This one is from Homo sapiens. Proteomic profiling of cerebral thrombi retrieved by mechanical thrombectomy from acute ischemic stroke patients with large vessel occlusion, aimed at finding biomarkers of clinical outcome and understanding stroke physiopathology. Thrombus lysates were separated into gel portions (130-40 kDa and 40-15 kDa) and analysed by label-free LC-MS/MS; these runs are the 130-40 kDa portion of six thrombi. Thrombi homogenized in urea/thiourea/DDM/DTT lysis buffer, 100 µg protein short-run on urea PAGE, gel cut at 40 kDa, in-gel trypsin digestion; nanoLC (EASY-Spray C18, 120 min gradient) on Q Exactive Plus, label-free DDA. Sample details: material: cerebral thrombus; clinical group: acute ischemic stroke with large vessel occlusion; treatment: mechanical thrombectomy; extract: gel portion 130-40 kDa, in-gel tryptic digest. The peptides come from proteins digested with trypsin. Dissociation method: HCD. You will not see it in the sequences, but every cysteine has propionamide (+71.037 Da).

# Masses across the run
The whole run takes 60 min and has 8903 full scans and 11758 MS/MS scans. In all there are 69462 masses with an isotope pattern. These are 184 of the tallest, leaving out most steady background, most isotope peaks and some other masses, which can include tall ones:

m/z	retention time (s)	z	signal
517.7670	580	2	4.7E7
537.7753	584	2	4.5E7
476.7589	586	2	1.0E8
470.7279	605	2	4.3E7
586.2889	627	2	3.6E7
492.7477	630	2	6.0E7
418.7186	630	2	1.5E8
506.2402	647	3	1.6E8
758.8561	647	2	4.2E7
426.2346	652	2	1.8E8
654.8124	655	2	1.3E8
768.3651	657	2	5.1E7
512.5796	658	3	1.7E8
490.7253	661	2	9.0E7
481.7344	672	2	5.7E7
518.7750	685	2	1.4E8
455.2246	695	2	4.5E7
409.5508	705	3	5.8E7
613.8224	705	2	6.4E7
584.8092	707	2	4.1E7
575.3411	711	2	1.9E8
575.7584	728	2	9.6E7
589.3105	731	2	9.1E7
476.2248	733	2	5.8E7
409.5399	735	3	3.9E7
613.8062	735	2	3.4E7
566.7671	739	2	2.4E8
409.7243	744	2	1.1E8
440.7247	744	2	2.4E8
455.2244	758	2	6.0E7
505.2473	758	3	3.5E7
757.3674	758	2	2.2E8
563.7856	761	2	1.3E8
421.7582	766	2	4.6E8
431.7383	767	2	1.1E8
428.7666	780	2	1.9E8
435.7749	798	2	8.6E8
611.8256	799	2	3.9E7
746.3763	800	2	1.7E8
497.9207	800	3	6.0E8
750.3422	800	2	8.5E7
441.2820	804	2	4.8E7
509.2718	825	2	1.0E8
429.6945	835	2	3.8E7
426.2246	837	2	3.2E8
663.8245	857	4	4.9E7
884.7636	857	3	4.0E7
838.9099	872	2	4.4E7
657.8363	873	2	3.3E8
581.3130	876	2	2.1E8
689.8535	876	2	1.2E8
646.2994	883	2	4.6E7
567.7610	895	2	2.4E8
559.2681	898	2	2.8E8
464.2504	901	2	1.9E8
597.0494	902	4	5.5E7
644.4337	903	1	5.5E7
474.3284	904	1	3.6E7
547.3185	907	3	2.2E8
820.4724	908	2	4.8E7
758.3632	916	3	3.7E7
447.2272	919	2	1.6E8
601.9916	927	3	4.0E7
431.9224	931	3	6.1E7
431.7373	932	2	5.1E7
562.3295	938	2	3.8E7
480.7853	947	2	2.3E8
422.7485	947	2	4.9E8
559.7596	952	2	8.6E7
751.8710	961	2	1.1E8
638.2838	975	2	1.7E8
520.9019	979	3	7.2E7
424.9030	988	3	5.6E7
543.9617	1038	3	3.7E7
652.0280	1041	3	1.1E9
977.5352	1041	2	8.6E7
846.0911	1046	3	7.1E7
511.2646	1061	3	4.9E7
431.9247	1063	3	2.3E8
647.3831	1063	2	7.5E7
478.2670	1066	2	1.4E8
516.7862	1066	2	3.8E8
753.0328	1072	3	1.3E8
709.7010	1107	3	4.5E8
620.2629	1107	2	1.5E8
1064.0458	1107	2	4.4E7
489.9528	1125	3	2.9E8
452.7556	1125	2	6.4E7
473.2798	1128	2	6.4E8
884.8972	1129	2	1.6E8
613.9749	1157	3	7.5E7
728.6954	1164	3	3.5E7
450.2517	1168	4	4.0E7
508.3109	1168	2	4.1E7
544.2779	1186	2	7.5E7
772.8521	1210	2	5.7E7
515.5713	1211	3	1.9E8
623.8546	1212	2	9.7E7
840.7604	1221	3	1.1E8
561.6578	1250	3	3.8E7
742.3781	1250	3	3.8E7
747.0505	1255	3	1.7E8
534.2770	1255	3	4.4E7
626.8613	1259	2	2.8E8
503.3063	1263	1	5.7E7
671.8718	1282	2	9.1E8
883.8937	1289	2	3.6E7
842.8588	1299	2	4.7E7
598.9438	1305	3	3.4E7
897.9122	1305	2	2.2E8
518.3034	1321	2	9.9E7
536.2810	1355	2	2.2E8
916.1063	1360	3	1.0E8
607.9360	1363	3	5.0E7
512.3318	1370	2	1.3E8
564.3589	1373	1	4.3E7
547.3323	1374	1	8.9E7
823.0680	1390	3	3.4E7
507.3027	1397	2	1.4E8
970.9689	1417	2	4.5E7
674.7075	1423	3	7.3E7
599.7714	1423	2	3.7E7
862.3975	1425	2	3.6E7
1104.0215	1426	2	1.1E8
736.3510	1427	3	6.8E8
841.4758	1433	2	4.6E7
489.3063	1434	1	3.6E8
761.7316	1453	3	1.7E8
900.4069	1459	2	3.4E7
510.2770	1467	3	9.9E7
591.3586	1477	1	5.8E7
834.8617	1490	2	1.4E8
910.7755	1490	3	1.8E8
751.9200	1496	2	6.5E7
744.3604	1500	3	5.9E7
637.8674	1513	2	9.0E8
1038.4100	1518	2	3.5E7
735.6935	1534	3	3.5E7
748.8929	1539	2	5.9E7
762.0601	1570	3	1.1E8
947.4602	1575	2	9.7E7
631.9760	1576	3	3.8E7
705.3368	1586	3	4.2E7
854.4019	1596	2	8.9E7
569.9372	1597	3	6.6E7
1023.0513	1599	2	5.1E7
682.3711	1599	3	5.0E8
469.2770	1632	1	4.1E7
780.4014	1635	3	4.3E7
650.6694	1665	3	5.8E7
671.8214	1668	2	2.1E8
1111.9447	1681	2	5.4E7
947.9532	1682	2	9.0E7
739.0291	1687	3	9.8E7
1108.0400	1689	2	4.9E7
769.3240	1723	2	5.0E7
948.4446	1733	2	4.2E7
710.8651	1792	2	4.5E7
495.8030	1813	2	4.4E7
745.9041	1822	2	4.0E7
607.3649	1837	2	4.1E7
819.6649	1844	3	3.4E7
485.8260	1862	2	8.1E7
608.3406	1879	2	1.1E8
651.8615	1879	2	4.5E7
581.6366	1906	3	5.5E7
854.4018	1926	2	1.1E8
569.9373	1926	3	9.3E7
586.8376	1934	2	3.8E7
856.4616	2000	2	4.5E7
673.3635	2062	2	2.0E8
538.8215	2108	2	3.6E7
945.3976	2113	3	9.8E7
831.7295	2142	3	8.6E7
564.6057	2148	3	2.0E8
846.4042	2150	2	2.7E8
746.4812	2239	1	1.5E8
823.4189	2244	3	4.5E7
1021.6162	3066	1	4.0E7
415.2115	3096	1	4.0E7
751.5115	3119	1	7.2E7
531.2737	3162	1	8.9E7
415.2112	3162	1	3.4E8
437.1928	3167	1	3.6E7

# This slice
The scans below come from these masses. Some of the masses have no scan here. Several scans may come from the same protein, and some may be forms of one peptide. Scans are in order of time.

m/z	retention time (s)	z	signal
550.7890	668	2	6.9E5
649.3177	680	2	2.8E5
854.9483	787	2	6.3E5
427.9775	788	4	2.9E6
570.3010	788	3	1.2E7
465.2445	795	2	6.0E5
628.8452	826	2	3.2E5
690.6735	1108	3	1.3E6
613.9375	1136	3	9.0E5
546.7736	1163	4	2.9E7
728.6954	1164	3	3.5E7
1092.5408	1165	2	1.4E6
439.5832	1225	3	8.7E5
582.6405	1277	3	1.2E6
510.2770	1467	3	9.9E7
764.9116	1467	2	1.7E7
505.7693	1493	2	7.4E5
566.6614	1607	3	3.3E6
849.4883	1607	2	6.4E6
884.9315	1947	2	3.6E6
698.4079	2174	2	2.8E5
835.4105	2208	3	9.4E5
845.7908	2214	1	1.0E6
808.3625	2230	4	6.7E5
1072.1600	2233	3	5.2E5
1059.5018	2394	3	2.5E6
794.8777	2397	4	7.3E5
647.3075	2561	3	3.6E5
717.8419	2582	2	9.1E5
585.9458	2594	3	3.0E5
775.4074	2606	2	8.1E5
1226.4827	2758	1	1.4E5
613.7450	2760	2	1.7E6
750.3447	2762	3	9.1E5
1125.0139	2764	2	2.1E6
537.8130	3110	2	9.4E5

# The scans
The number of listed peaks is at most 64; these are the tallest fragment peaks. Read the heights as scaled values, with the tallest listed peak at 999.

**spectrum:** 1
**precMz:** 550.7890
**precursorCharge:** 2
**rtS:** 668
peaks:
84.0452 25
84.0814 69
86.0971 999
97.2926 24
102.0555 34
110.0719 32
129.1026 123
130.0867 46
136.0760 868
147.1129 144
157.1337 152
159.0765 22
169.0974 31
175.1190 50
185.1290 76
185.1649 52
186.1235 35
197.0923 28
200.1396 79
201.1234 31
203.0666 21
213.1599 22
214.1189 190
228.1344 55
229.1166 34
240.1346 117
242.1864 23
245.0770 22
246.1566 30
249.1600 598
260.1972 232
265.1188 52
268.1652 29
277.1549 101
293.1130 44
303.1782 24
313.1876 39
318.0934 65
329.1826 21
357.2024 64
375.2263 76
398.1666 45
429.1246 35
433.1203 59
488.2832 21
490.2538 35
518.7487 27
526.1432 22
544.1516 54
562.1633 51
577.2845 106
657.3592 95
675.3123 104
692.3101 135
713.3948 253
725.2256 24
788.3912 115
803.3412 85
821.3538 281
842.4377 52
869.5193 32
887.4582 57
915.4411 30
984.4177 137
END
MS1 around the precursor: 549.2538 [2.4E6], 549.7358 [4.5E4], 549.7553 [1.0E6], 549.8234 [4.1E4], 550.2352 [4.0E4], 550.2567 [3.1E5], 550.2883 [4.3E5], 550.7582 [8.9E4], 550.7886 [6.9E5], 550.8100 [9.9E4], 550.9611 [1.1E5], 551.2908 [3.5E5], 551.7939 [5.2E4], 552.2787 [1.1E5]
Fragment ions: 84.0452 (Imm-E-H2O) | 86.0971 (Imm-L/I) | 102.0555 (Imm-E) | 175.1190 (y1) | 186.1235 (a2) | 197.0923 (b2-NH3) | 214.1189 (b2) | 303.1782 (y2) | 313.1876 (b3) | 675.3123 (y5) | 788.3912 (y6) | 887.4582 (y7)
Match: VNVLNEEQR (prob. 65%)
Protein: Catalase (CAT, P04040), if the peptide is right

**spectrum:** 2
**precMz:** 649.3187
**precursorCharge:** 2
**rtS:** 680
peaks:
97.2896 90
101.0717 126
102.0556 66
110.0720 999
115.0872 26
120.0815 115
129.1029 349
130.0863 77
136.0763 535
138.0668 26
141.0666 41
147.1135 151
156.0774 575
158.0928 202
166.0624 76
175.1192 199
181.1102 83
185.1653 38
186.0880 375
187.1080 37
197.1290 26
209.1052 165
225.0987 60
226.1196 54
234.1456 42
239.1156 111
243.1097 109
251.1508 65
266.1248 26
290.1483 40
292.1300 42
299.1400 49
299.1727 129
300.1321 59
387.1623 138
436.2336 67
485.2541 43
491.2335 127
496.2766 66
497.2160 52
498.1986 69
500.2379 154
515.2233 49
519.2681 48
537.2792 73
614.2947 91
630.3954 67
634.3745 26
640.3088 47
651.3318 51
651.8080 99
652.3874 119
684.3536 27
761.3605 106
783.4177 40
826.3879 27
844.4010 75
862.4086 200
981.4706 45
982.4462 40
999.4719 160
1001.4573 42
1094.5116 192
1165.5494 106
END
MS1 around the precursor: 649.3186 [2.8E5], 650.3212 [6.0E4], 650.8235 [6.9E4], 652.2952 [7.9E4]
Fragment ions: 101.0717 (Imm-Q) | 110.0720 (Imm-H) | 120.0815 (Imm-F) | 138.0668 (y1-H2O) | 156.0774 (y1) | 158.0928 (a2) | 186.0880 (b2) | 225.0987 (y2-H2O) | 239.1156 (internal-HT) | 243.1097 (y2) | 251.1508 (internal-IH) | 299.1400 (y6-NH3^2) | 299.1727 (b3) | 300.1321 (y3) | 387.1623 (y4) | 436.2336 (b4) | 485.2541 (internal-HTFV) | 497.2160 (y5-H2O) | 498.1986 (y5-NH3) | 500.2379 (y9^2) | 515.2233 (y5) | 519.2681 (b5-H2O) | 537.2792 (b5) | 614.2947 (y6) | 640.3088 (p-H2O^2) | 684.3536 (b6) | 761.3605 (y7) | 783.4177 (b7) | 844.4010 (y8-H2O) | 862.4086 (y8) | 982.4462 (y9-NH3) | 999.4719 (y9)
Match: NAIHTFVQSGSH (prob. 99%)
Protein: Catalase (CAT, P04040)

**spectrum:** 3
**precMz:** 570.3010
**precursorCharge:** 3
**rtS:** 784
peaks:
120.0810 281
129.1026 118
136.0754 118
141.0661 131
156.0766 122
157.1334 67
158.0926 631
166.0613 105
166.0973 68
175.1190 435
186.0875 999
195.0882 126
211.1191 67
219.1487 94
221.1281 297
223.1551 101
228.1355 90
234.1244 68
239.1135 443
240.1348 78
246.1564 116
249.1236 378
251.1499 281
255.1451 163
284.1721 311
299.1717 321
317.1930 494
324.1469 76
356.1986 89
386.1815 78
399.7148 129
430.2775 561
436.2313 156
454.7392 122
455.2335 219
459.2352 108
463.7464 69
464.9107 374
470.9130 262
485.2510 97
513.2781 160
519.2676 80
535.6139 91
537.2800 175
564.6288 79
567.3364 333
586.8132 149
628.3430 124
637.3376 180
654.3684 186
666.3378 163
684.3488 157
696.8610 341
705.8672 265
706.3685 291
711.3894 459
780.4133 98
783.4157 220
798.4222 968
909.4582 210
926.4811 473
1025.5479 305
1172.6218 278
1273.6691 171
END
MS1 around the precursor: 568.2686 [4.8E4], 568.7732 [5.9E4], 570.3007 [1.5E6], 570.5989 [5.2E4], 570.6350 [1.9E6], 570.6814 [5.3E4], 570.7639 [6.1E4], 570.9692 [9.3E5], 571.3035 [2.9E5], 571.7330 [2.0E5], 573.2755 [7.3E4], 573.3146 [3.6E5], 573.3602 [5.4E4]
Relative to scan 2, the neutral mass is about 411.26 Da heavier. The peaks in common include scan 2's b2, b3, b4, b5, b6 and b7. Moved by the same mass: that scan's y1 to 567.3364 (y5 here), y2 to 654.3684 (y6 here), y3 to 711.3894 (y7 here), y4 to 798.4222 (y8 here), y5 to 926.4811 (y9 here).
Fragment ions: 120.0810 (Imm-F) | 158.0926 (a2) | 175.1190 (y1) | 186.0875 (b2) | 211.1191 (internal-HT-CO) | 221.1281 (internal-TF-CO) | 223.1551 (internal-IH-CO) | 228.1355 (internal-VQ) | 239.1135 (internal-HT) | 246.1564 (y2) | 249.1236 (internal-TF) | 251.1499 (internal-IH) | 284.1721 (y5^2) | 299.1717 (b3) | 317.1930 (y3) | 356.1986 (y7^2) | 386.1815 (internal-HTF) | 399.7148 (y8^2) | 430.2775 (y4) | 436.2313 (b4) | 454.7392 (y9-H2O^2) | 455.2335 (y9-NH3^2) | 463.7464 (y9^2) | 470.9130 (y13^3) | 485.2510 (internal-HTFV) | 513.2781 (y10^2) | 519.2676 (b5-H2O) | 537.2800 (b5) | 564.6288 (p-NH3^3) | 567.3364 (y5) | 586.8132 (y11^2) | 637.3376 (y12^2) | 654.3684 (y6) | 666.3378 (b6-H2O) | 684.3488 (b6) | 696.8610 (b13^2) | 705.8672 (y13^2) | 706.3685 (y13^2 iso1) | 711.3894 (y7) | 780.4133 (y8-H2O) | 783.4157 (b7) | 798.4222 (y8) | 909.4582 (y9-NH3) | 926.4811 (y9) | 1025.5479 (y10) | 1172.6218 (y11) | 1273.6691 (y12)
Match: NAIHTFVQSGSHLAAR (prob. 99%)
Protein: Catalase (CAT, P04040)

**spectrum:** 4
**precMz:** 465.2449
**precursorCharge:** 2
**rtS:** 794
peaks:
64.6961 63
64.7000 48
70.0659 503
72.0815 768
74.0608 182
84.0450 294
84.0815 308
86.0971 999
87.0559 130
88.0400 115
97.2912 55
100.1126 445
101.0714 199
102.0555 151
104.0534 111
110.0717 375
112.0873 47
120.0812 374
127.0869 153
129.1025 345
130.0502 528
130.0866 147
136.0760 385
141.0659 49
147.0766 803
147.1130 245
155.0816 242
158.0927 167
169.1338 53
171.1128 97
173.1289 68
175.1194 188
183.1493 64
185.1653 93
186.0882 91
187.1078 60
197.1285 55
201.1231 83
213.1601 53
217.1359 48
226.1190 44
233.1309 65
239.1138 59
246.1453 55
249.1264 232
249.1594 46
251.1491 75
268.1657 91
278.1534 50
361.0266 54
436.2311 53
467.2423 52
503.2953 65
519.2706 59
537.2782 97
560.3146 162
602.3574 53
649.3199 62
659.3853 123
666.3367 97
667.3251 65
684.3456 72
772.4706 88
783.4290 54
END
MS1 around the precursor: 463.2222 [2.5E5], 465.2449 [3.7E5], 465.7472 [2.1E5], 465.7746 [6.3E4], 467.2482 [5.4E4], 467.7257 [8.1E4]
Against scan 2, the neutral mass is about 368.15 Da lighter. The peaks in common include scan 2's b2, b4, b5 and b6. Moved by the same mass: that scan's y5 to 147.0766 (y1 here), y6 to 246.1453 (y2 here).
Fragment ions: 72.0815 (Imm-V) | 74.0608 (Imm-T) | 84.0450 (Imm-Q-NH3) | 86.0971 (Imm-L/I) | 87.0559 (a1) | 101.0714 (Imm-Q) | 110.0717 (Imm-H) | 120.0812 (Imm-F) | 130.0502 (y1-NH3) | 147.0766 (y1) | 158.0927 (a2) | 186.0882 (b2) | 239.1138 (internal-HT) | 246.1453 (y2) | 251.1491 (internal-IH) | 436.2311 (b4) | 519.2706 (b5-H2O) | 537.2782 (b5) | 666.3367 (b6-H2O) | 667.3251 (b6-NH3) | 684.3456 (b6)
Match: NAIHTFVQ (prob. 98%)
Protein: Catalase (CAT, P04040)

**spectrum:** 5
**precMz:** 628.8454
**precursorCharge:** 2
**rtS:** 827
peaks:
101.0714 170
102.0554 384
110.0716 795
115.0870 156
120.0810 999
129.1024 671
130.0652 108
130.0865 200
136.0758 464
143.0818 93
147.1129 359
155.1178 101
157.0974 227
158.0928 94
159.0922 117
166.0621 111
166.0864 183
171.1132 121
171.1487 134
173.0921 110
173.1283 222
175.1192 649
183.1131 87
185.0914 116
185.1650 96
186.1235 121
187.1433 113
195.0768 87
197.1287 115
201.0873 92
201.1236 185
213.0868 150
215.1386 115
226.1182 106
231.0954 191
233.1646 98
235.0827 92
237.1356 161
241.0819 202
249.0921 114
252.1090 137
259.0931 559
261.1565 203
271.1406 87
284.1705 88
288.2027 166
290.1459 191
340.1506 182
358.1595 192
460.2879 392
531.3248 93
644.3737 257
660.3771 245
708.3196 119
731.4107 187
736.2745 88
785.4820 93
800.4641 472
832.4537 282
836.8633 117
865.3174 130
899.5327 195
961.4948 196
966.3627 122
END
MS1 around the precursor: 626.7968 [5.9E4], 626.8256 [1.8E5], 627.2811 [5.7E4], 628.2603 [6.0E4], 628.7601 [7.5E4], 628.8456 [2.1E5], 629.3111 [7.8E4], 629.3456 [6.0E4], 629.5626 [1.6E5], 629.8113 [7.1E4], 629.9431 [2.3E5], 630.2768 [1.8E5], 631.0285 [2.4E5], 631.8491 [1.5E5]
Fragment ions: 101.0714 (Imm-Q) | 102.0554 (a1) | 129.1024 (y1-H2O) | 130.0865 (y1-NH3) | 147.1129 (y1) | 231.0954 (a2) | 241.0819 (b2-H2O) | 259.0931 (b2) | 261.1565 (y2) | 271.1406 (internal-AQA) | 340.1506 (b3-H2O) | 358.1595 (b3) | 644.3737 (y6) | 800.4641 (y8) | 899.5327 (y9)
Match: EEVVGVAQAINK (prob. 99%)
Protein: cGMP-specific 3',5'-cyclic phosphodiesterase (PDE5A, O76074)

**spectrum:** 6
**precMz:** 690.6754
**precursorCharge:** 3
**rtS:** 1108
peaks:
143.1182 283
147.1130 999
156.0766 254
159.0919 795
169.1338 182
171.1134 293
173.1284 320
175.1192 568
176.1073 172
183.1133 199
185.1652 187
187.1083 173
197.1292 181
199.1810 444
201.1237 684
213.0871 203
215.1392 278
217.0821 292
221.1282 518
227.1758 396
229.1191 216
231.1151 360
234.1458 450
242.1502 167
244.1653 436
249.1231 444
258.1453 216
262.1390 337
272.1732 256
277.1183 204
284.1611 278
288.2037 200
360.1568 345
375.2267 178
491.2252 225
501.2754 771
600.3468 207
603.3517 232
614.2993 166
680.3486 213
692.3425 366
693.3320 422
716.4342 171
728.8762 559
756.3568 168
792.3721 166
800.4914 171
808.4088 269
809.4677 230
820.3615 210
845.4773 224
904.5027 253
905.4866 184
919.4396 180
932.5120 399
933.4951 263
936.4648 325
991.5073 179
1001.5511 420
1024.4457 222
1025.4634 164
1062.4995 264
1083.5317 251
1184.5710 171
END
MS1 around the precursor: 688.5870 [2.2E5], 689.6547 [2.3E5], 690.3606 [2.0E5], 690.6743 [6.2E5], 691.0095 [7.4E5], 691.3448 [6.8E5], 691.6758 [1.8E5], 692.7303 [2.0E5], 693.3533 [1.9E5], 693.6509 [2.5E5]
Fragment ions: 147.1130 (y1) | 221.1282 (a2) | 231.1151 (b2-H2O) | 249.1231 (b2) | 262.1390 (y2) | 360.1568 (b3-H2O) | 375.2267 (y3) | 614.2993 (b5) | 680.3486 (y12^2) | 693.3320 (b6-H2O) | 728.8762 (y13^2) | 756.3568 (b13^2) | 800.4914 (y7)
Match: FTEVHPDYGSHIQALLDK (prob. 80%)
Protein: Catalase (CAT, P04040), if the peptide is right

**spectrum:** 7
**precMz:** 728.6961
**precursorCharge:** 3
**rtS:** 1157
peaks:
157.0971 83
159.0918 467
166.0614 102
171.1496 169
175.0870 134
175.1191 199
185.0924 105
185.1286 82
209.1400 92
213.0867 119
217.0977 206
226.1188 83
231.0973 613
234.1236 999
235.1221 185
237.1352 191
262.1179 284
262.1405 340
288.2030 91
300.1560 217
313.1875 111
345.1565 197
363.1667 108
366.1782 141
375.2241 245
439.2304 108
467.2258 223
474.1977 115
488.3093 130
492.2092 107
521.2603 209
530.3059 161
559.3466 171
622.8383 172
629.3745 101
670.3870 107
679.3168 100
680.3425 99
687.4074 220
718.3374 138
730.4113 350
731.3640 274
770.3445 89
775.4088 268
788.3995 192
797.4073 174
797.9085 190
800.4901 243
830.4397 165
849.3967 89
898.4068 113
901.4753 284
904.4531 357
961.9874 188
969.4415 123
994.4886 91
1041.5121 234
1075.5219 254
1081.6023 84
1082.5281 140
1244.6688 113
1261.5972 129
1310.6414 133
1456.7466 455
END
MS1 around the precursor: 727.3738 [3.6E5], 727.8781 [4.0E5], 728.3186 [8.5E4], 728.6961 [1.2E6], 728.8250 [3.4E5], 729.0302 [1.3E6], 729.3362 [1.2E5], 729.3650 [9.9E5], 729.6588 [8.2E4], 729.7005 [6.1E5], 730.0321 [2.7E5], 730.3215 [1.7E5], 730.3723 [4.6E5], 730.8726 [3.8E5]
Fragment ions: 234.1236 (a2) | 262.1179 (b2) | 262.1405 (y2) | 313.1875 (internal-IQA) | 345.1565 (b3-H2O) | 363.1667 (b3) | 366.1782 (internal-EVH) | 375.2241 (y3) | 467.2258 (internal-TEVH) | 474.1977 (b4-H2O) | 488.3093 (y4) | 492.2092 (b4) | 559.3466 (y5) | 622.8383 (y11^2) | 687.4074 (y6) | 788.3995 (y14-H2O^2) | 797.4073 (y14^2) | 797.9085 (y14^2 iso1) | 800.4901 (y7) | 1081.6023 (y10) | 1244.6688 (y11) | 1456.7466 (y13)
Match: NFTEVHPDYGSHIQALLDK (prob. 99%)
Protein: Catalase (CAT, P04040)

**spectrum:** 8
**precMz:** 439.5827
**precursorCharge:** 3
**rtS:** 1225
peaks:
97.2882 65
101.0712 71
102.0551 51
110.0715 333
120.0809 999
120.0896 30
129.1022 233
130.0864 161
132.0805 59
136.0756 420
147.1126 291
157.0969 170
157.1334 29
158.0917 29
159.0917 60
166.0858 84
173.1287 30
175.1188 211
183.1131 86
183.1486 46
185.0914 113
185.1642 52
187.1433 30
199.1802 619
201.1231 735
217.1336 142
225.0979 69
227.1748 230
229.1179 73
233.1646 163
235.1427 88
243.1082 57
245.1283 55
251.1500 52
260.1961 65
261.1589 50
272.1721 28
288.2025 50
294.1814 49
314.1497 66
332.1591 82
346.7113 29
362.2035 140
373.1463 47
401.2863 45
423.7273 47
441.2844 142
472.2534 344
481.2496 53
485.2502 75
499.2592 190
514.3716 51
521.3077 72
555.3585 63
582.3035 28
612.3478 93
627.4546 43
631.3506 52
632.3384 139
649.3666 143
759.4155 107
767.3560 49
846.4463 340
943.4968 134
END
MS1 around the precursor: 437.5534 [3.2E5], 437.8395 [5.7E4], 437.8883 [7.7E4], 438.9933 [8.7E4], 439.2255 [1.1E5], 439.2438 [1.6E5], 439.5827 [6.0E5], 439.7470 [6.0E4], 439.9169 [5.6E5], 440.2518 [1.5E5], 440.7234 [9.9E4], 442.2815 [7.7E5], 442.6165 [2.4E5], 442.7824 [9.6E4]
Fragment ions: 101.0712 (Imm-Q) | 110.0715 (Imm-H) | 120.0809 (Imm-F) | 129.1022 (y1-H2O) | 130.0864 (y1-NH3) | 147.1126 (y1) | 157.0969 (internal-PS-CO) | 185.0914 (internal-PS) | 199.1802 (a2) | 217.1336 (internal-FP-CO) | 225.0979 (internal-HS) | 227.1748 (b2) | 233.1646 (internal-LF-CO) | 245.1283 (internal-FP) | 251.1500 (internal-IH) | 261.1589 (internal-LF) | 314.1497 (internal-FPS-H2O) | 332.1591 (internal-FPS) | 362.2035 (y3) | 423.7273 (y7^2) | 472.2534 (y8^2) | 481.2496 (y4-H2O) | 485.2502 (internal-SFIH) | 499.2592 (y4) | 582.3035 (internal-PSFIH) | 612.3478 (y5) | 759.4155 (y6) | 846.4463 (y7) | 943.4968 (y8)
Match: ILFPSFIHSQK (prob. 50%); alternatively LLFPSFIHSQK (prob. 50%)
The sequence fits with Ile and with Leu.
Protein: Catalase (CAT, P04040)

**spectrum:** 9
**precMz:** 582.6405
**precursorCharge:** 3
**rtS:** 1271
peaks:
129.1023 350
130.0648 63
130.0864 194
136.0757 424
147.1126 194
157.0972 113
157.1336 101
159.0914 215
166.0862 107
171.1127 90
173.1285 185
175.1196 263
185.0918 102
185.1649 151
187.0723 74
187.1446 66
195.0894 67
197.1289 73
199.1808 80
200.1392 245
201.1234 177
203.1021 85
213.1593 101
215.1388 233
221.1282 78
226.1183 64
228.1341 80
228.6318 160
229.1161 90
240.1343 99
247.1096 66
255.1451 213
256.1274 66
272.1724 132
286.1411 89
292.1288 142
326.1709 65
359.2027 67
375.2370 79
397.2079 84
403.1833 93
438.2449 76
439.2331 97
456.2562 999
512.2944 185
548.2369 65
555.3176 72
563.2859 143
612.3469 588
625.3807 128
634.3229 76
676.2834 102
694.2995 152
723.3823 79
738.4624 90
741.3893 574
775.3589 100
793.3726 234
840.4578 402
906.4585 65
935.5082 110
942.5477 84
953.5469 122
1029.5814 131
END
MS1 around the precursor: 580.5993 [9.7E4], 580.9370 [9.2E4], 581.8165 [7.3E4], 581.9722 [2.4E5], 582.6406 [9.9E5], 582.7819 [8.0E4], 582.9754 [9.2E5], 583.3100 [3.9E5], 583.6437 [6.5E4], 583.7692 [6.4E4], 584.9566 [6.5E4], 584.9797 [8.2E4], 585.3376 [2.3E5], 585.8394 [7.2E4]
Fragment ions: 129.1023 (internal-GV-CO) | 136.0757 (Imm-Y) | 157.0972 (internal-GV) | 175.1196 (y1) | 185.0918 (b2-H2O) | 185.1649 (internal-VL-CO) | 187.0723 (internal-EG) | 197.1289 (internal-VP) | 200.1392 (internal-QV-CO) | 201.1234 (internal-VE-CO) | 203.1021 (b2) | 213.1593 (internal-VL) | 228.1341 (internal-QV) | 228.6318 (y4^2) | 229.1161 (internal-VE) | 255.1451 (y2-NH3) | 256.1274 (b3-H2O) | 272.1724 (y2) | 286.1411 (internal-VEG) | 292.1288 (internal-YQ) | 359.2027 (y3) | 403.1833 (b4) | 438.2449 (y4-H2O) | 439.2331 (y4-NH3) | 456.2562 (y4) | 548.2369 (b5-H2O) | 555.3176 (y5) | 612.3469 (y6) | 694.2995 (b6) | 723.3823 (y7-H2O) | 741.3893 (y7) | 775.3589 (b7-H2O) | 793.3726 (b7) | 840.4578 (y8) | 906.4585 (b8) | 953.5469 (y9)
Match: TTAEYQVLVEGVPSPR (prob. 99%)
Protein: Platelet endothelial cell adhesion molecule (PECAM1, P16284)

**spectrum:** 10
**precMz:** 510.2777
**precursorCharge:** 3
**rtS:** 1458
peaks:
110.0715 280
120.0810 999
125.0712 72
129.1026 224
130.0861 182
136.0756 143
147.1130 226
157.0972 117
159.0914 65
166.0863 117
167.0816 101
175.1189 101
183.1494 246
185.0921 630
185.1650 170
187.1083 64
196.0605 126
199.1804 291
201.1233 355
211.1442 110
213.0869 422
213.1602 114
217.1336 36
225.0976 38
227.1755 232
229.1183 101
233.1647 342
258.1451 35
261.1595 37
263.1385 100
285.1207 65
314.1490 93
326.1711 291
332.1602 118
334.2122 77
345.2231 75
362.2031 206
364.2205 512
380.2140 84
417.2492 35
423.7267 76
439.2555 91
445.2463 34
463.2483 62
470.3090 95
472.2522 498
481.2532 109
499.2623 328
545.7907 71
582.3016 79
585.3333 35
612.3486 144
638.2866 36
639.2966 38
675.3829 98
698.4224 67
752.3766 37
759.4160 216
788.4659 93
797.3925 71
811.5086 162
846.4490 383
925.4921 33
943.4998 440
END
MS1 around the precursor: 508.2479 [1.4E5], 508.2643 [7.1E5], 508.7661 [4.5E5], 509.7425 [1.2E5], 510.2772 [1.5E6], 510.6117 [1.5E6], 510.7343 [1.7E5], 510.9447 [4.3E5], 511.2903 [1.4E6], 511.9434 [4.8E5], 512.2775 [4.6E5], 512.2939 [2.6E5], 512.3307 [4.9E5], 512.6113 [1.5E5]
Fragment ions: 110.0715 (Imm-H) | 120.0810 (Imm-F) | 129.1026 (y1-H2O) | 130.0861 (y1-NH3) | 147.1130 (y1) | 183.1494 (internal-PI-CO) | 185.0921 (a2) | 199.1804 (internal-IL-CO) | 211.1442 (internal-PI) | 213.0869 (b2) | 225.0976 (internal-HS) | 227.1755 (internal-IL) | 233.1647 (internal-LF-CO) | 258.1451 (y2-NH3) | 261.1595 (internal-LF) | 314.1490 (internal-FPS-H2O) | 326.1711 (b3) | 332.1602 (internal-FPS) | 362.2031 (y3) | 380.2140 (y6^2) | 423.7267 (y7^2) | 439.2555 (b4) | 445.2463 (internal-LFPS) | 463.2483 (y8-H2O^2) | 472.2522 (y8^2) | 481.2532 (y4-H2O) | 499.2623 (y4) | 545.7907 (y9^2) | 582.3016 (internal-PSFIH) | 612.3486 (y5) | 759.4160 (y6) | 846.4490 (y7) | 925.4921 (y8-H2O) | 943.4998 (y8)
Match: DPILFPSFIHSQK (prob. 99%)
Protein: Catalase (CAT, P04040)

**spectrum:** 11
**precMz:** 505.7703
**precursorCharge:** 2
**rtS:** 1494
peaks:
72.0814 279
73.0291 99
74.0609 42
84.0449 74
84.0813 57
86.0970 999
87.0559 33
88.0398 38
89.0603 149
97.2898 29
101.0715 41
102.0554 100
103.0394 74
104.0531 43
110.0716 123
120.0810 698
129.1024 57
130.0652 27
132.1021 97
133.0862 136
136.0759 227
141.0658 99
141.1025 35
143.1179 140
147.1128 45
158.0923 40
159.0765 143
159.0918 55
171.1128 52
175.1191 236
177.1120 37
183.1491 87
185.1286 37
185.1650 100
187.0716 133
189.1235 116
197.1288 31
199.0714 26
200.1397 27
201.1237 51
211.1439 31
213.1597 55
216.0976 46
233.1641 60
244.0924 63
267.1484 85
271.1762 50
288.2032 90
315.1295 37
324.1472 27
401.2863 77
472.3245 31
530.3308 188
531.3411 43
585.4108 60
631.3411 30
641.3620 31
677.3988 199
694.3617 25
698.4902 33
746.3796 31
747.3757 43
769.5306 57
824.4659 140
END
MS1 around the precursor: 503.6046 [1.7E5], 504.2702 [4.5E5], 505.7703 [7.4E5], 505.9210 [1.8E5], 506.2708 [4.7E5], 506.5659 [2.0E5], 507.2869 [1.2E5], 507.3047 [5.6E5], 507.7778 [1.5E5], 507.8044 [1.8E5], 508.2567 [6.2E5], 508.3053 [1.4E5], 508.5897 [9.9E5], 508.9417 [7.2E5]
Fragment ions: 84.0449 (Imm-E-H2O) | 86.0970 (Imm-L/I) | 102.0554 (Imm-E) | 120.0810 (Imm-F) | 158.0923 (y1-NH3) | 159.0765 (a2) | 175.1191 (y1) | 187.0716 (b2) | 271.1762 (y2-NH3) | 288.2032 (y2) | 401.2863 (y3) | 530.3308 (y4) | 677.3988 (y5) | 824.4659 (y6)
Match: GEFFELIR (prob. 99%)
Protein: cGMP-specific 3',5'-cyclic phosphodiesterase (PDE5A, O76074)

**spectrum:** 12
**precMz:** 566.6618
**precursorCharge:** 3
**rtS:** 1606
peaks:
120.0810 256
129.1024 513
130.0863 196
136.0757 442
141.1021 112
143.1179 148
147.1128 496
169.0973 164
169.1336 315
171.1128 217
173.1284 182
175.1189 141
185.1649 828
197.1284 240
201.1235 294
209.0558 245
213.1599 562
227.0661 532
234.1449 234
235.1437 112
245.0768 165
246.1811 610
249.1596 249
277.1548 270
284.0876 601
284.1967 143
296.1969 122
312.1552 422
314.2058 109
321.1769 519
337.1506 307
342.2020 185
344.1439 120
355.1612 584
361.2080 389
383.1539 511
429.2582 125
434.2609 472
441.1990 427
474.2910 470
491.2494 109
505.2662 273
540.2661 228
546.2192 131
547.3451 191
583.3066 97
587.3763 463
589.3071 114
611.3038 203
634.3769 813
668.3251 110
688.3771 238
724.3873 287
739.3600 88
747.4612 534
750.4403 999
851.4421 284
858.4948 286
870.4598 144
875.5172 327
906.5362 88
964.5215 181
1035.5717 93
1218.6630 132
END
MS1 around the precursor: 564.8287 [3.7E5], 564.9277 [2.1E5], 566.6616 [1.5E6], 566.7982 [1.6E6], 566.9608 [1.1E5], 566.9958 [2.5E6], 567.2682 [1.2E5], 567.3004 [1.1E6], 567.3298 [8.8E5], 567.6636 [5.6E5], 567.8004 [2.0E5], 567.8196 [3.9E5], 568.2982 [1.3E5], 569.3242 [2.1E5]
Fragment ions: 129.1024 (y1-H2O) | 130.0863 (y1-NH3) | 147.1128 (y1) | 185.1649 (a2) | 213.1599 (b2) | 234.1449 (y2) | 284.1967 (b3) | 296.1969 (internal-ISI-H2O) | 312.1552 (internal-PVD) | 314.2058 (internal-ISI) | 321.1769 (y3) | 344.1439 (internal-VDE) | 429.2582 (y8-H2O^2) | 434.2609 (y4) | 441.1990 (internal-PVDE) | 540.2661 (internal-PVDEV) | 547.3451 (y5) | 634.3769 (y6) | 668.3251 (internal-PVDEVQ) | 724.3873 (b7) | 747.4612 (y7) | 858.4948 (y8-NH3) | 875.5172 (y8) | 1218.6630 (y11)
Match: VIAPVDEVQISILSSK (prob. 99%)
Protein: Platelet endothelial cell adhesion molecule (PECAM1, P16284)

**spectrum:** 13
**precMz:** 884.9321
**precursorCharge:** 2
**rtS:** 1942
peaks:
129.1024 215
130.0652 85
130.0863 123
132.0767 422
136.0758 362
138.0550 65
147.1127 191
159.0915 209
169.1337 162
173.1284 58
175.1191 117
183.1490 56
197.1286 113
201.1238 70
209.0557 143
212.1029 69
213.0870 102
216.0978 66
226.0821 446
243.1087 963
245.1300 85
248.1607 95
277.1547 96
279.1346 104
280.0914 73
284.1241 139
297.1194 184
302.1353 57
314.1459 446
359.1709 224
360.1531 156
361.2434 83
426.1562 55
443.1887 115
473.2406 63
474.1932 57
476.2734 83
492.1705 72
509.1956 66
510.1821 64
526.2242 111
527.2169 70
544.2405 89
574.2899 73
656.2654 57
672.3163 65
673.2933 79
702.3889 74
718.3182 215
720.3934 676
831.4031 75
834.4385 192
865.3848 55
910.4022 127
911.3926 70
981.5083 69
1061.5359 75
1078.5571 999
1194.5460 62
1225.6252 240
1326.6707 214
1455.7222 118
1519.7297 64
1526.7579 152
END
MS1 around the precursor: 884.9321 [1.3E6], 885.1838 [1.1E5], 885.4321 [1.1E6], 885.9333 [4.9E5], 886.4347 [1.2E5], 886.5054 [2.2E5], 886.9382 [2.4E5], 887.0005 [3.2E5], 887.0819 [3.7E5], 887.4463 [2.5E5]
Fragment ions: 129.1024 (y1-H2O) | 130.0863 (y1-NH3) | 147.1127 (y1) | 212.1029 (internal-NP) | 226.0821 (b2-NH3) | 243.1087 (b2) | 245.1300 (internal-FP) | 248.1607 (y2) | 284.1241 (internal-AET-H2O) | 297.1194 (b3-NH3) | 302.1353 (internal-AET) | 314.1459 (b3) | 359.1709 (internal-PFN) | 360.1531 (internal-PFD) | 361.2434 (y3) | 443.1887 (b4) | 473.2406 (internal-PFDL) | 476.2734 (y4) | 526.2242 (b5-H2O) | 544.2405 (b5) | 574.2899 (internal-PFDLT) | 673.2933 (b6-H2O) | 702.3889 (y6-H2O) | 718.3182 (internal-PFNPFD) | 720.3934 (y6) | 834.4385 (y7) | 981.5083 (y8) | 1061.5359 (y9-NH3) | 1078.5571 (y9) | 1225.6252 (y10) | 1326.6707 (y11) | 1455.7222 (y12) | 1526.7579 (y13)
Match: NQAETFPFNPFDLTK (prob. 99%)
Protein: Catalase (CAT, P04040)

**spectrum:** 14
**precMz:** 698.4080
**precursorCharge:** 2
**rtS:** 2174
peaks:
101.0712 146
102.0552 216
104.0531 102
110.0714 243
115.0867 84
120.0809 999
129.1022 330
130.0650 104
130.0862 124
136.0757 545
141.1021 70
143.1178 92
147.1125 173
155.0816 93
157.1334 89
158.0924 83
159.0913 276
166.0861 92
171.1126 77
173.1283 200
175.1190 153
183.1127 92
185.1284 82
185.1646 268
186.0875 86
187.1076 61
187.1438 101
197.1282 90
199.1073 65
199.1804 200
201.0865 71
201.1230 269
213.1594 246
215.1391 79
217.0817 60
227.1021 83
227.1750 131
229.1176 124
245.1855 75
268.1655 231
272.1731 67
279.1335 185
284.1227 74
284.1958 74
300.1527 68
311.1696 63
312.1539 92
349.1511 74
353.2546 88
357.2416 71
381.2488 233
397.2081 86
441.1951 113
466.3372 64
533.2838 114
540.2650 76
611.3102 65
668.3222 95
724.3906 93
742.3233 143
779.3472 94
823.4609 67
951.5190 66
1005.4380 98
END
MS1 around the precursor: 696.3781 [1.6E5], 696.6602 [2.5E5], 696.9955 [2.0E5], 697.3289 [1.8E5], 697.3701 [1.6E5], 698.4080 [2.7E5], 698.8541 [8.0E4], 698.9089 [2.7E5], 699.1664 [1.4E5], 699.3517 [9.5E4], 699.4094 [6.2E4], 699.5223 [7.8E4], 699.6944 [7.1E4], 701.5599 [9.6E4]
Relative to scan 12, this peptide measures about 302.16 Da lighter. The peaks in common include scan 12's b2, b3 and b7. Moved by the same mass: that scan's y5 to 245.1855 (y2 here).
Fragment ions: 101.0712 (Imm-Q) | 102.0552 (Imm-E) | 185.1646 (a2) | 213.1594 (b2) | 227.1750 (y2-H2O) | 245.1855 (y2) | 284.1958 (b3) | 353.2546 (a4) | 381.2488 (b4) | 724.3906 (b7) | 823.4609 (b8) | 951.5190 (b9)
Match: VIAPVDEVQISIL (prob. 85%)
Protein: Platelet endothelial cell adhesion molecule (PECAM1, P16284)

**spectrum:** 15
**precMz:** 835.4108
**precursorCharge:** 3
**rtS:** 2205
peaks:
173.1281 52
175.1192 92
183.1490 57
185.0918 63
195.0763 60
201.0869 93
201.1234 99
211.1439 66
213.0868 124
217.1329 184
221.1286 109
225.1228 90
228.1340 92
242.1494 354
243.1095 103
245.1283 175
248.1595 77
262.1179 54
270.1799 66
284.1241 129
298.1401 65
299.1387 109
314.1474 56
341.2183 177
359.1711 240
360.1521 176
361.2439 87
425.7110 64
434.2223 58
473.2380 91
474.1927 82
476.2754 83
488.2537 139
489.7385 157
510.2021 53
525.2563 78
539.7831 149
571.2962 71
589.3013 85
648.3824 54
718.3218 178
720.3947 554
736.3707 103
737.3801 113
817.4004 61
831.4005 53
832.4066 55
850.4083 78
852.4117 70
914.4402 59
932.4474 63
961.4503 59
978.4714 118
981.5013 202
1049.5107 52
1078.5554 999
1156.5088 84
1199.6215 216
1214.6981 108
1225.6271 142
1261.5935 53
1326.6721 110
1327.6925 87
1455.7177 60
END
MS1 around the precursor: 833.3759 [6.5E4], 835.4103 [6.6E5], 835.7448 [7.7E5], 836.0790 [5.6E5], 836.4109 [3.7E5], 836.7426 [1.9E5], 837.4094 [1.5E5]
Compared with scan 13, the neutral mass is about 735.36 Da heavier. The peaks in common include scan 13's y3, y4, y6, y8, y9, y10, y11 and y12. Shifted by that mass: that scan's b2 to 978.4714 (b8 here), b3 to 1049.5107 (b9 here).
Fragment ions: 201.0869 (internal-AE) | 217.1329 (internal-FP-CO) | 225.1228 (b2-NH3) | 228.1340 (internal-QV) | 242.1494 (b2) | 243.1095 (internal-NQ) | 245.1283 (internal-FP) | 248.1595 (y2) | 262.1179 (internal-FN) | 314.1474 (internal-NQA) | 341.2183 (b3) | 359.1711 (internal-PFN) | 361.2439 (y3) | 473.2380 (internal-PFDL) | 476.2754 (y4) | 488.2537 (b4) | 510.2021 (internal-M[Oxidation]TFN) | 539.7831 (y9^2) | 571.2962 (b5-H2O) | 589.3013 (b5) | 718.3218 (internal-PFNPFD) | 720.3947 (y6) | 736.3707 (b6) | 817.4004 (y7-NH3) | 832.4066 (b7-H2O) | 850.4083 (b7) | 961.4503 (b8-NH3) | 978.4714 (b8) | 981.5013 (y8) | 1049.5107 (b9) | 1078.5554 (y9) | 1225.6271 (y10) | 1261.5935 (b11-H2O) | 1326.6721 (y11) | 1455.7177 (y12)
Match: IQVM[Oxidation]TFNQAETFPFNPFDLTK (prob. 99%)
Protein: Catalase (CAT, P04040)

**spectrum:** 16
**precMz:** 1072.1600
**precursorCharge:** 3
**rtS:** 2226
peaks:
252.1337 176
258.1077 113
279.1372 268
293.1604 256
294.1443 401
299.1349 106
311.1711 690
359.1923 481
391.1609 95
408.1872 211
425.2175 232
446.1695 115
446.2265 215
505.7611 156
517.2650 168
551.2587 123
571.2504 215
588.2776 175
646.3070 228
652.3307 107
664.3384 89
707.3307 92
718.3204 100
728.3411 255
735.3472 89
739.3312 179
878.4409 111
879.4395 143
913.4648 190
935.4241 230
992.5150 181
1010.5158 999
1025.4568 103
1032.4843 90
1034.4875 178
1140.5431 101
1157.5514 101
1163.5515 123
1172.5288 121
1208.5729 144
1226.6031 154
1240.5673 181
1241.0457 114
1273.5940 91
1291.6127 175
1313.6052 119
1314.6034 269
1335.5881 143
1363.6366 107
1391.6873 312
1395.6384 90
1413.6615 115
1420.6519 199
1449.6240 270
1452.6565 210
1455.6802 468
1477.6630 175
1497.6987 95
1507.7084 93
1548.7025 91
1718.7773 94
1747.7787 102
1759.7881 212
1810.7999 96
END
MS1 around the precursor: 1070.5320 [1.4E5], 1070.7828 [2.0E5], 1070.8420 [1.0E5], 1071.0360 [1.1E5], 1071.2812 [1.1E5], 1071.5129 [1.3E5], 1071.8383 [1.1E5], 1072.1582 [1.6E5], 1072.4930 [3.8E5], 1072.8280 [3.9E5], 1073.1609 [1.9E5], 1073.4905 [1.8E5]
Fragment ions: none
Match: unassigned

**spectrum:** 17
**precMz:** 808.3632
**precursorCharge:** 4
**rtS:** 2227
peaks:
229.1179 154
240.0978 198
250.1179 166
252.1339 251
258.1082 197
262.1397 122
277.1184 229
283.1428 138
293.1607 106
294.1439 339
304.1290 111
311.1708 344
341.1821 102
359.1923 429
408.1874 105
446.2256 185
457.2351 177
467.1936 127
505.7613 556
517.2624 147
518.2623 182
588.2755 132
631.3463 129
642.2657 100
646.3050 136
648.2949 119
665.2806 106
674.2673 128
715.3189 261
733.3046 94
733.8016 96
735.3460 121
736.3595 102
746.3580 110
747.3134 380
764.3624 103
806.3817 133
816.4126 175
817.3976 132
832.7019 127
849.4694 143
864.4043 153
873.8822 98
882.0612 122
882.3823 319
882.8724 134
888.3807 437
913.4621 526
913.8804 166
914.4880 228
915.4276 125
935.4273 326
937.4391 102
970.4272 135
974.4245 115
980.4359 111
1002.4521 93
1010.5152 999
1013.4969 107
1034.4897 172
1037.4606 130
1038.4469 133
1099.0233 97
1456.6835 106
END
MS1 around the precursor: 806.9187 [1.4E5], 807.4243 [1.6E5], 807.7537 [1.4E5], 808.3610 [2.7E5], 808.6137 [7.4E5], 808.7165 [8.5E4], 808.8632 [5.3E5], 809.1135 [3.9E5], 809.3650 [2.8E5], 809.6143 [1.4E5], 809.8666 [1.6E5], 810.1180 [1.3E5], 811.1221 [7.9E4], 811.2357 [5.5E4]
Fragment ions: 229.1179 (internal-EV) | 240.0978 (internal-EQ-H2O) | 252.1339 (internal-PPG) | 258.1082 (internal-EQ) | 262.1397 (y2) | 293.1607 (b3-H2O) | 294.1439 (b3-NH3) | 311.1708 (b3) | 341.1821 (y3-H2O) | 359.1923 (y3) | 408.1874 (b4-NH3) | 446.2256 (y4) | 457.2351 (y9^2) | 505.7613 (y10^2) | 517.2624 (y5) | 588.2755 (b5) | 646.3050 (y6) | 735.3460 (b6) | 806.3817 (b7) | 816.4126 (y8) | 913.4621 (y9) | 913.8804 (y17^2) | 935.4273 (b8) | 970.4272 (y18^2) | 1010.5152 (y10) | 1034.4897 (b9)
Match: NPVNYFAEVEQIAFDPSNM[Oxidation]PPGIEASPDK and a calcium ion in place of two protons (+37.947 Da), position not fixed by the fragments (prob. 90%)
Protein: Catalase (CAT, P04040)

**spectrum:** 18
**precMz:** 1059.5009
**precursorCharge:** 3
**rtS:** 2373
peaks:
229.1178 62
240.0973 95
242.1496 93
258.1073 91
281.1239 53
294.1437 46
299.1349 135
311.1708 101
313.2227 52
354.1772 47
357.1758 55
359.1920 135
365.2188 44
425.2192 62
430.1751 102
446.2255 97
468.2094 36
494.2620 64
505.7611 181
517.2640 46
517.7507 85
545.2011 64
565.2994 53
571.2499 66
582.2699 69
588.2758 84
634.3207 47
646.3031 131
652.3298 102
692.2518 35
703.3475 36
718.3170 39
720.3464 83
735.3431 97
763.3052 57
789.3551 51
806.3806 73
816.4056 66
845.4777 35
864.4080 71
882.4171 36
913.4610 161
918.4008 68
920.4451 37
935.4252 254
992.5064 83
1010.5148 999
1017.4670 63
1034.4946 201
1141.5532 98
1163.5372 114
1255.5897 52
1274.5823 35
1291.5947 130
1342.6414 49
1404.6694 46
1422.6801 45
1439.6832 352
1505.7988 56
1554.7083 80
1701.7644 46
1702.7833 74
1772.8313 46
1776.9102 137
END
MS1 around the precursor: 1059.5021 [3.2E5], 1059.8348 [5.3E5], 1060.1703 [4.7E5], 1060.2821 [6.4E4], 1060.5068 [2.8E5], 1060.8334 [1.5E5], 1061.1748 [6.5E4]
Relative to scan 17, this peptide measures about 53.94 Da lighter. Shared peaks include scan 17's y3, y4, y5, y6, y8, y9, y10 and y10^2.
Fragment ions: 229.1178 (internal-EV) | 240.0973 (internal-EQ-H2O) | 242.1496 (internal-QI) | 258.1073 (internal-EQ) | 281.1239 (internal-PSN-H2O) | 294.1437 (b3-NH3) | 299.1349 (internal-PSN) | 311.1708 (b3) | 357.1758 (internal-VEQ) | 359.1920 (y3) | 365.2188 (internal-PPGI) | 425.2192 (b4) | 430.1751 (internal-PSNM) | 446.2255 (y4) | 494.2620 (internal-PPGIE) | 505.7611 (y10^2) | 517.2640 (y5) | 565.2994 (internal-PPGIEA) | 571.2499 (b5-NH3) | 588.2758 (b5) | 646.3031 (y6) | 718.3170 (b6-NH3) | 720.3464 (y14^2) | 735.3431 (b6) | 789.3551 (b7-NH3) | 806.3806 (b7) | 816.4056 (y8) | 913.4610 (y9) | 918.4008 (b8-NH3) | 935.4252 (b8) | 992.5064 (y10-H2O) | 1010.5148 (y10) | 1017.4670 (b9-NH3) | 1034.4946 (b9) | 1141.5532 (y11) | 1163.5372 (b10) | 1255.5897 (y12) | 1274.5823 (b11-NH3) | 1291.5947 (b11) | 1342.6414 (y13) | 1404.6694 (b12) | 1439.6832 (y14) | 1554.7083 (y15) | 1701.7644 (y16) | 1772.8313 (y17)
Match: NPVNYFAEVEQIAFDPSNMPPGIEASPDK (prob. 99%)
Protein: Catalase (CAT, P04040)

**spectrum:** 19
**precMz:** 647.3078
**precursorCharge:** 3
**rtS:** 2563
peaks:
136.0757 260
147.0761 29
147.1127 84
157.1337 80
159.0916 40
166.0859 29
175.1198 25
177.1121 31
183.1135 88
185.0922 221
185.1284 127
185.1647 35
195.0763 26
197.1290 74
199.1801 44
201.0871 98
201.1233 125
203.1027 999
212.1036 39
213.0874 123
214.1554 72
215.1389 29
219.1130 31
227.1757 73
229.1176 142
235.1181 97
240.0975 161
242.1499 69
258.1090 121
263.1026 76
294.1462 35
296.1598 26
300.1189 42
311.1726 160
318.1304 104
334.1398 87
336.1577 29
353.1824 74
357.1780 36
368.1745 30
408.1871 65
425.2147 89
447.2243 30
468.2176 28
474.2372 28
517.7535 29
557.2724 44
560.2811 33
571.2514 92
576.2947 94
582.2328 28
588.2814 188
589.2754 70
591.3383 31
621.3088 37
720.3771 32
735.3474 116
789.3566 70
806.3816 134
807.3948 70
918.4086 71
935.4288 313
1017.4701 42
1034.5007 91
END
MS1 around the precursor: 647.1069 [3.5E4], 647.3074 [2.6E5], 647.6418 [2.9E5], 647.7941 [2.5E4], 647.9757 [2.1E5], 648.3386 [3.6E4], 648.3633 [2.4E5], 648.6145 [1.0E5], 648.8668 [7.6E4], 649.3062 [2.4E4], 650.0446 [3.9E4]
Fragment ions: 136.0757 (Imm-Y) | 157.1337 (internal-IA-CO) | 185.0922 (y2-H2O) | 185.1284 (internal-IA) | 195.0763 (b2-NH3) | 197.1290 (internal-PV) | 201.0871 (internal-AE) | 201.1233 (internal-EV-CO) | 203.1027 (y2) | 212.1036 (b2) | 213.0874 (internal-DP) | 214.1554 (internal-QI-CO) | 219.1130 (internal-FA) | 229.1176 (internal-EV) | 240.0975 (internal-EQ-H2O) | 242.1499 (internal-QI) | 258.1090 (internal-EQ) | 263.1026 (internal-FD) | 294.1462 (b3-NH3) | 300.1189 (y3-H2O) | 311.1726 (b3) | 318.1304 (y3) | 334.1398 (internal-AFD) | 357.1780 (internal-VEQ) | 408.1871 (b4-NH3) | 425.2147 (b4) | 447.2243 (internal-FAEV) | 474.2372 (internal-PVNY) | 560.2811 (a5) | 571.2514 (b5-NH3) | 588.2814 (b5) | 621.3088 (internal-PVNYF) | 735.3474 (b6) | 789.3566 (b7-NH3) | 806.3816 (b7) | 918.4086 (b8-NH3) | 935.4288 (b8) | 1017.4701 (b9-NH3) | 1034.5007 (b9)
Match: NPVNYFAEVEQIAFDPS (prob. 50%); alternatively NPVNYFAEVEQLAFDPS (prob. 50%)
The sequence fits with Ile and with Leu.
Protein: Catalase (CAT, P04040)

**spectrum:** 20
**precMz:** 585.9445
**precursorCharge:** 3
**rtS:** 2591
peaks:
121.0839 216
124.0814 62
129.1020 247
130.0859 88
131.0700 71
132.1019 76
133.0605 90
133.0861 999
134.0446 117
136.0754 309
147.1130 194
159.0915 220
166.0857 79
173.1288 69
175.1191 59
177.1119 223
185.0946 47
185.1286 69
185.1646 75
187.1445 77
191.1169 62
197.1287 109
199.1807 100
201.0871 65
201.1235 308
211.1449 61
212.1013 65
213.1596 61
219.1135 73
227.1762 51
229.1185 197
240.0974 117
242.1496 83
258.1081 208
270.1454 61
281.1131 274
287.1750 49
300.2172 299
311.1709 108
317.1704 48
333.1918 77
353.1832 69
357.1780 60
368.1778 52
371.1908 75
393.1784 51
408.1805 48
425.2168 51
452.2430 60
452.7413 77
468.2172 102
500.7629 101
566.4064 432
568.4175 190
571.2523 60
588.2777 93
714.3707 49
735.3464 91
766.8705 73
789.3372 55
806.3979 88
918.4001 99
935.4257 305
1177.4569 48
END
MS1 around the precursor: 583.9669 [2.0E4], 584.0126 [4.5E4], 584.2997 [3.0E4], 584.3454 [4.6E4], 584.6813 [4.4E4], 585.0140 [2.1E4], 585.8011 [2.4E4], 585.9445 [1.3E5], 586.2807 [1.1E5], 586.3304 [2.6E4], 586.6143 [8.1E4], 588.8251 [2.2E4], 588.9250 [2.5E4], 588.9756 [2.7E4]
Fragment ions: 134.0446 (y1) | 136.0754 (Imm-Y) | 212.1013 (b2) | 281.1131 (y2) | 311.1709 (b3) | 353.1832 (internal-EQI-H2O) | 357.1780 (internal-VEQ) | 371.1908 (internal-EQI) | 425.2168 (b4) | 571.2523 (b5-NH3) | 588.2777 (b5) | 735.3464 (b6) | 918.4001 (b8-NH3) | 935.4257 (b8)
Match: NPVNYFAEVEQIAFD (prob. 50%); alternatively NPVNYFAEVEQLAFD (prob. 50%)
The sequence fits with Ile and with Leu.
Protein: Catalase (CAT, P04040)

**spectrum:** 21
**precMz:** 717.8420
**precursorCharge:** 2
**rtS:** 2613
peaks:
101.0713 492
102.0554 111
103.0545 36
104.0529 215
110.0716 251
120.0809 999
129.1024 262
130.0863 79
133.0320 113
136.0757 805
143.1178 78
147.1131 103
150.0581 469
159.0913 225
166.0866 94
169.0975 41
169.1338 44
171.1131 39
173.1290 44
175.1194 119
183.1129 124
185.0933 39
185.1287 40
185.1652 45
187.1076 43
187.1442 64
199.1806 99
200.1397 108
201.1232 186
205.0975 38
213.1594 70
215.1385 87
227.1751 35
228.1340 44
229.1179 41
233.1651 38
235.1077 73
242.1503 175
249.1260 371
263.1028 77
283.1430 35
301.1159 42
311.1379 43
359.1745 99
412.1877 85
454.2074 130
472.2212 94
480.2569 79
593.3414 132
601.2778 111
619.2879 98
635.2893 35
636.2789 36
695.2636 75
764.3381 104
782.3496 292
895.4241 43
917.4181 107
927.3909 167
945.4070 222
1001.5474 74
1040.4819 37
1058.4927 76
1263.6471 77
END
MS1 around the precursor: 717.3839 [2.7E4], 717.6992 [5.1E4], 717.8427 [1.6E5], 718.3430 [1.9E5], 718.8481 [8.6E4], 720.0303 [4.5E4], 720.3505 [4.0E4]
Fragment ions: 101.0713 (Imm-Q) | 104.0529 (Imm-M) | 120.0809 (Imm-F) | 136.0757 (Imm-Y) | 150.0581 (y1) | 159.0913 (Imm-W) | 185.0933 (internal-PS) | 200.1397 (internal-QV-CO) | 228.1340 (internal-QV) | 242.1503 (internal-IQ) | 249.1260 (y2) | 283.1430 (internal-FY-CO) | 311.1379 (internal-FY) | 359.1745 (y3-H2O) | 412.1877 (internal-TFY) | 472.2212 (internal-PSWT) | 619.2879 (internal-PSWTF) | 635.2893 (b5) | 764.3381 (b6-H2O) | 782.3496 (b6) | 917.4181 (a7) | 927.3909 (b7-H2O) | 945.4070 (b7) | 1040.4819 (b8-H2O) | 1058.4927 (b8)
Match: YPSWTFYIQVM (prob. 99%)
Protein: Catalase (CAT, P04040)

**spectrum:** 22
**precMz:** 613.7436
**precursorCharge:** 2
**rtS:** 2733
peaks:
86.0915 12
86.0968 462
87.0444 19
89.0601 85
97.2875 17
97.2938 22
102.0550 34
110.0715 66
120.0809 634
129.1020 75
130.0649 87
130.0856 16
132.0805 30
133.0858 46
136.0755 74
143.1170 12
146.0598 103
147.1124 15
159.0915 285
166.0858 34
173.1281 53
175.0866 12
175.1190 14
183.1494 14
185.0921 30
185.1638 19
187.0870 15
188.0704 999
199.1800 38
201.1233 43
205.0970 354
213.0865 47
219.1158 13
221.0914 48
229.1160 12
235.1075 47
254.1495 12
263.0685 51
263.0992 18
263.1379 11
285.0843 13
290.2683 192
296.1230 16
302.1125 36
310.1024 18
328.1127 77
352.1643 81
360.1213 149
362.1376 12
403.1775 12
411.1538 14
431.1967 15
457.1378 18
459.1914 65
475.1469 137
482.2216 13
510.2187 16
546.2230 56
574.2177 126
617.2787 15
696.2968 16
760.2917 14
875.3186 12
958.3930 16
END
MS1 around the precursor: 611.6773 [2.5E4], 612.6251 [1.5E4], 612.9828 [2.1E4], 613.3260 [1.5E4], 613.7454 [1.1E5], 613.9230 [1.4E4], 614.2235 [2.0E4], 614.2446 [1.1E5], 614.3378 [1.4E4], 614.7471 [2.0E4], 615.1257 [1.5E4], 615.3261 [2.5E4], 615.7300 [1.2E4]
Fragment ions: 120.0809 (Imm-F) | 159.0915 (Imm-W) | 185.0921 (a2) | 187.0870 (y1-H2O) | 205.0970 (y1) | 213.0865 (b2) | 310.1024 (b3-H2O) | 328.1127 (b3) | 352.1643 (y2) | 360.1213 (internal-PDM[Oxidation]) | 362.1376 (internal-DM[Oxidation]V) | 457.1378 (b4-H2O) | 459.1914 (internal-PDM[Oxidation]V) | 475.1469 (b4) | 510.2187 (b5-CH4SO) | 546.2230 (a5) | 574.2177 (b5) | 696.2968 (b6-CH4SO) | 760.2917 (b6) | 875.3186 (b7) | 958.3930 (b8-CH4SO)
Match: DPDM[Oxidation]VWDFW (prob. 99%)
Protein: Catalase (CAT, P04040)

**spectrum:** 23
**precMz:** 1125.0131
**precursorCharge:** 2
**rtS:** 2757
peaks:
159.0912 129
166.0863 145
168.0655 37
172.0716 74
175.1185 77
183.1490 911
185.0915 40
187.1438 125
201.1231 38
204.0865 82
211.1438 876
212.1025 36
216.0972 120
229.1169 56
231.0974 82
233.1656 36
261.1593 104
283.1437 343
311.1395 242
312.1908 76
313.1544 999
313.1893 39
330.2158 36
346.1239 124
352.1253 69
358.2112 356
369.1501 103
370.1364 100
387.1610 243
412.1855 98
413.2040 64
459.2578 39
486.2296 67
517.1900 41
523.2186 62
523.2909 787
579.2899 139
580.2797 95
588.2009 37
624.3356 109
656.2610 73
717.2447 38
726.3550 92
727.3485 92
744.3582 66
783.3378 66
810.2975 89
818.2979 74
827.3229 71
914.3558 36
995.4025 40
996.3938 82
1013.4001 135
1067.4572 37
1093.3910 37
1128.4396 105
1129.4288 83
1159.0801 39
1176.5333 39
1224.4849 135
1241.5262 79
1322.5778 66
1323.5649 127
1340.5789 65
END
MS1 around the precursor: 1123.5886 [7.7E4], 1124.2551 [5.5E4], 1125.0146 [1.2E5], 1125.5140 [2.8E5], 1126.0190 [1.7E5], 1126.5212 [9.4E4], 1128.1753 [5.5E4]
Fragment ions: 159.0912 (Imm-W) | 166.0863 (y1) | 172.0716 (internal-GN) | 183.1490 (internal-PI-CO) | 201.1231 (internal-DL-CO) | 211.1438 (internal-PI) | 216.0972 (internal-NT) | 229.1169 (internal-DL) | 231.0974 (internal-TE) | 233.1656 (internal-IF-CO) | 261.1593 (internal-IF) | 283.1437 (a2) | 311.1395 (b2) | 312.1908 (internal-TPI) | 313.1544 (y2) | 346.1239 (internal-TED) | 358.2112 (internal-PIF) | 387.1610 (internal-GNNT) | 412.1855 (b3) | 459.2578 (internal-TPIF) | 523.2186 (b4-H2O) | 523.2909 (y4) | 624.3356 (y5) | 656.2610 (b5) | 810.2975 (b7-NH3) | 827.3229 (b7) | 995.4025 (b8-H2O) | 1013.4001 (b8) | 1128.4396 (b9) | 1224.4849 (b10-NH3) | 1241.5262 (b10) | 1322.5778 (b11-H2O) | 1323.5649 (b11-NH3) | 1340.5789 (b11)
Match: FYTEDGNWDLVGNNTPIFF (prob. 99%)
Protein: Catalase (CAT, P04040)

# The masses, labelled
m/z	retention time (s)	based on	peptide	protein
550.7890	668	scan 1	VNVLNEEQR (uncertain)	CAT, if the peptide is right
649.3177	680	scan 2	NAIHTFVQSGSH	CAT
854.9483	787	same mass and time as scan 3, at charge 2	NAIHTFVQSGSHLAAR	CAT
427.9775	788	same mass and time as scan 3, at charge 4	NAIHTFVQSGSHLAAR	CAT
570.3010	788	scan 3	NAIHTFVQSGSHLAAR	CAT
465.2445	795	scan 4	NAIHTFVQ	CAT
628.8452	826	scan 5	EEVVGVAQAINK	PDE5A
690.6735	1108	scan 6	FTEVHPDYGSHIQALLDK (uncertain)	CAT, if the peptide is right
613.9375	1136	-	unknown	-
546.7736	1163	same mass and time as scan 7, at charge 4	NFTEVHPDYGSHIQALLDK	CAT
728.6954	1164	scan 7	NFTEVHPDYGSHIQALLDK	CAT
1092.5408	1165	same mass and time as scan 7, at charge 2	NFTEVHPDYGSHIQALLDK	CAT
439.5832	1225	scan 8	ILFPSFIHSQK (I or L uncertain)	CAT
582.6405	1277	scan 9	TTAEYQVLVEGVPSPR	PECAM1
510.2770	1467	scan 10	DPILFPSFIHSQK	CAT
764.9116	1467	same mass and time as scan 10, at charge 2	DPILFPSFIHSQK	CAT
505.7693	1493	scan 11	GEFFELIR	PDE5A
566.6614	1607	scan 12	VIAPVDEVQISILSSK	PECAM1
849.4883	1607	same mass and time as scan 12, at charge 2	VIAPVDEVQISILSSK	PECAM1
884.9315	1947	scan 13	NQAETFPFNPFDLTK	CAT
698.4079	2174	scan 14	VIAPVDEVQISIL	PECAM1
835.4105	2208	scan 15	IQVM[Oxidation]TFNQAETFPFNPFDLTK	CAT
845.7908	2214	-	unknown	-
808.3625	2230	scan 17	NPVNYFAEVEQIAFDPSNM[Oxidation]PPGIEASPDK with a calcium ion in place of two protons (+37.947 Da) (unlocalised)	CAT
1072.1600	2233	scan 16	unknown	-
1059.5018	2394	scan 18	NPVNYFAEVEQIAFDPSNMPPGIEASPDK	CAT
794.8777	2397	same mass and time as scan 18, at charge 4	NPVNYFAEVEQIAFDPSNMPPGIEASPDK	CAT
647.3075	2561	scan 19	NPVNYFAEVEQIAFDPS (I or L uncertain)	CAT
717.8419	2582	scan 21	YPSWTFYIQVM	CAT
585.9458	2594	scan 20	NPVNYFAEVEQIAFD (I or L uncertain)	CAT
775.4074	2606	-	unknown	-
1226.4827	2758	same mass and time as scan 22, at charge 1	DPDM[Oxidation]VWDFW	CAT
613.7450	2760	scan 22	DPDM[Oxidation]VWDFW	CAT
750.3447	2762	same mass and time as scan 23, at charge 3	FYTEDGNWDLVGNNTPIFF	CAT
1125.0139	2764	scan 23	FYTEDGNWDLVGNNTPIFF	CAT
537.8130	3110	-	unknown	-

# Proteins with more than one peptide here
- Scans 2, 3, 4, 7, 8, 10, 13, 15, 17, 18, 19, 20, 21, 22 and 23: 14 peptides of Catalase (CAT, P04040). These scans cover residues 136-154, 157-169, 178-186, 274-301, 321-349, 481-499 and 507-522 of its 527 residues. Scans 1 and 6 may belong here too.
- Scans 5 and 11: 2 peptides of cGMP-specific 3',5'-cyclic phosphodiesterase (PDE5A, O76074). These scans cover residues 276-287 and 733-740 of its 875 residues.
- Scans 9, 12 and 14: 3 peptides of Platelet endothelial cell adhesion molecule (PECAM1, P16284). These scans cover residues 119-134 and 496-511 of its 738 residues.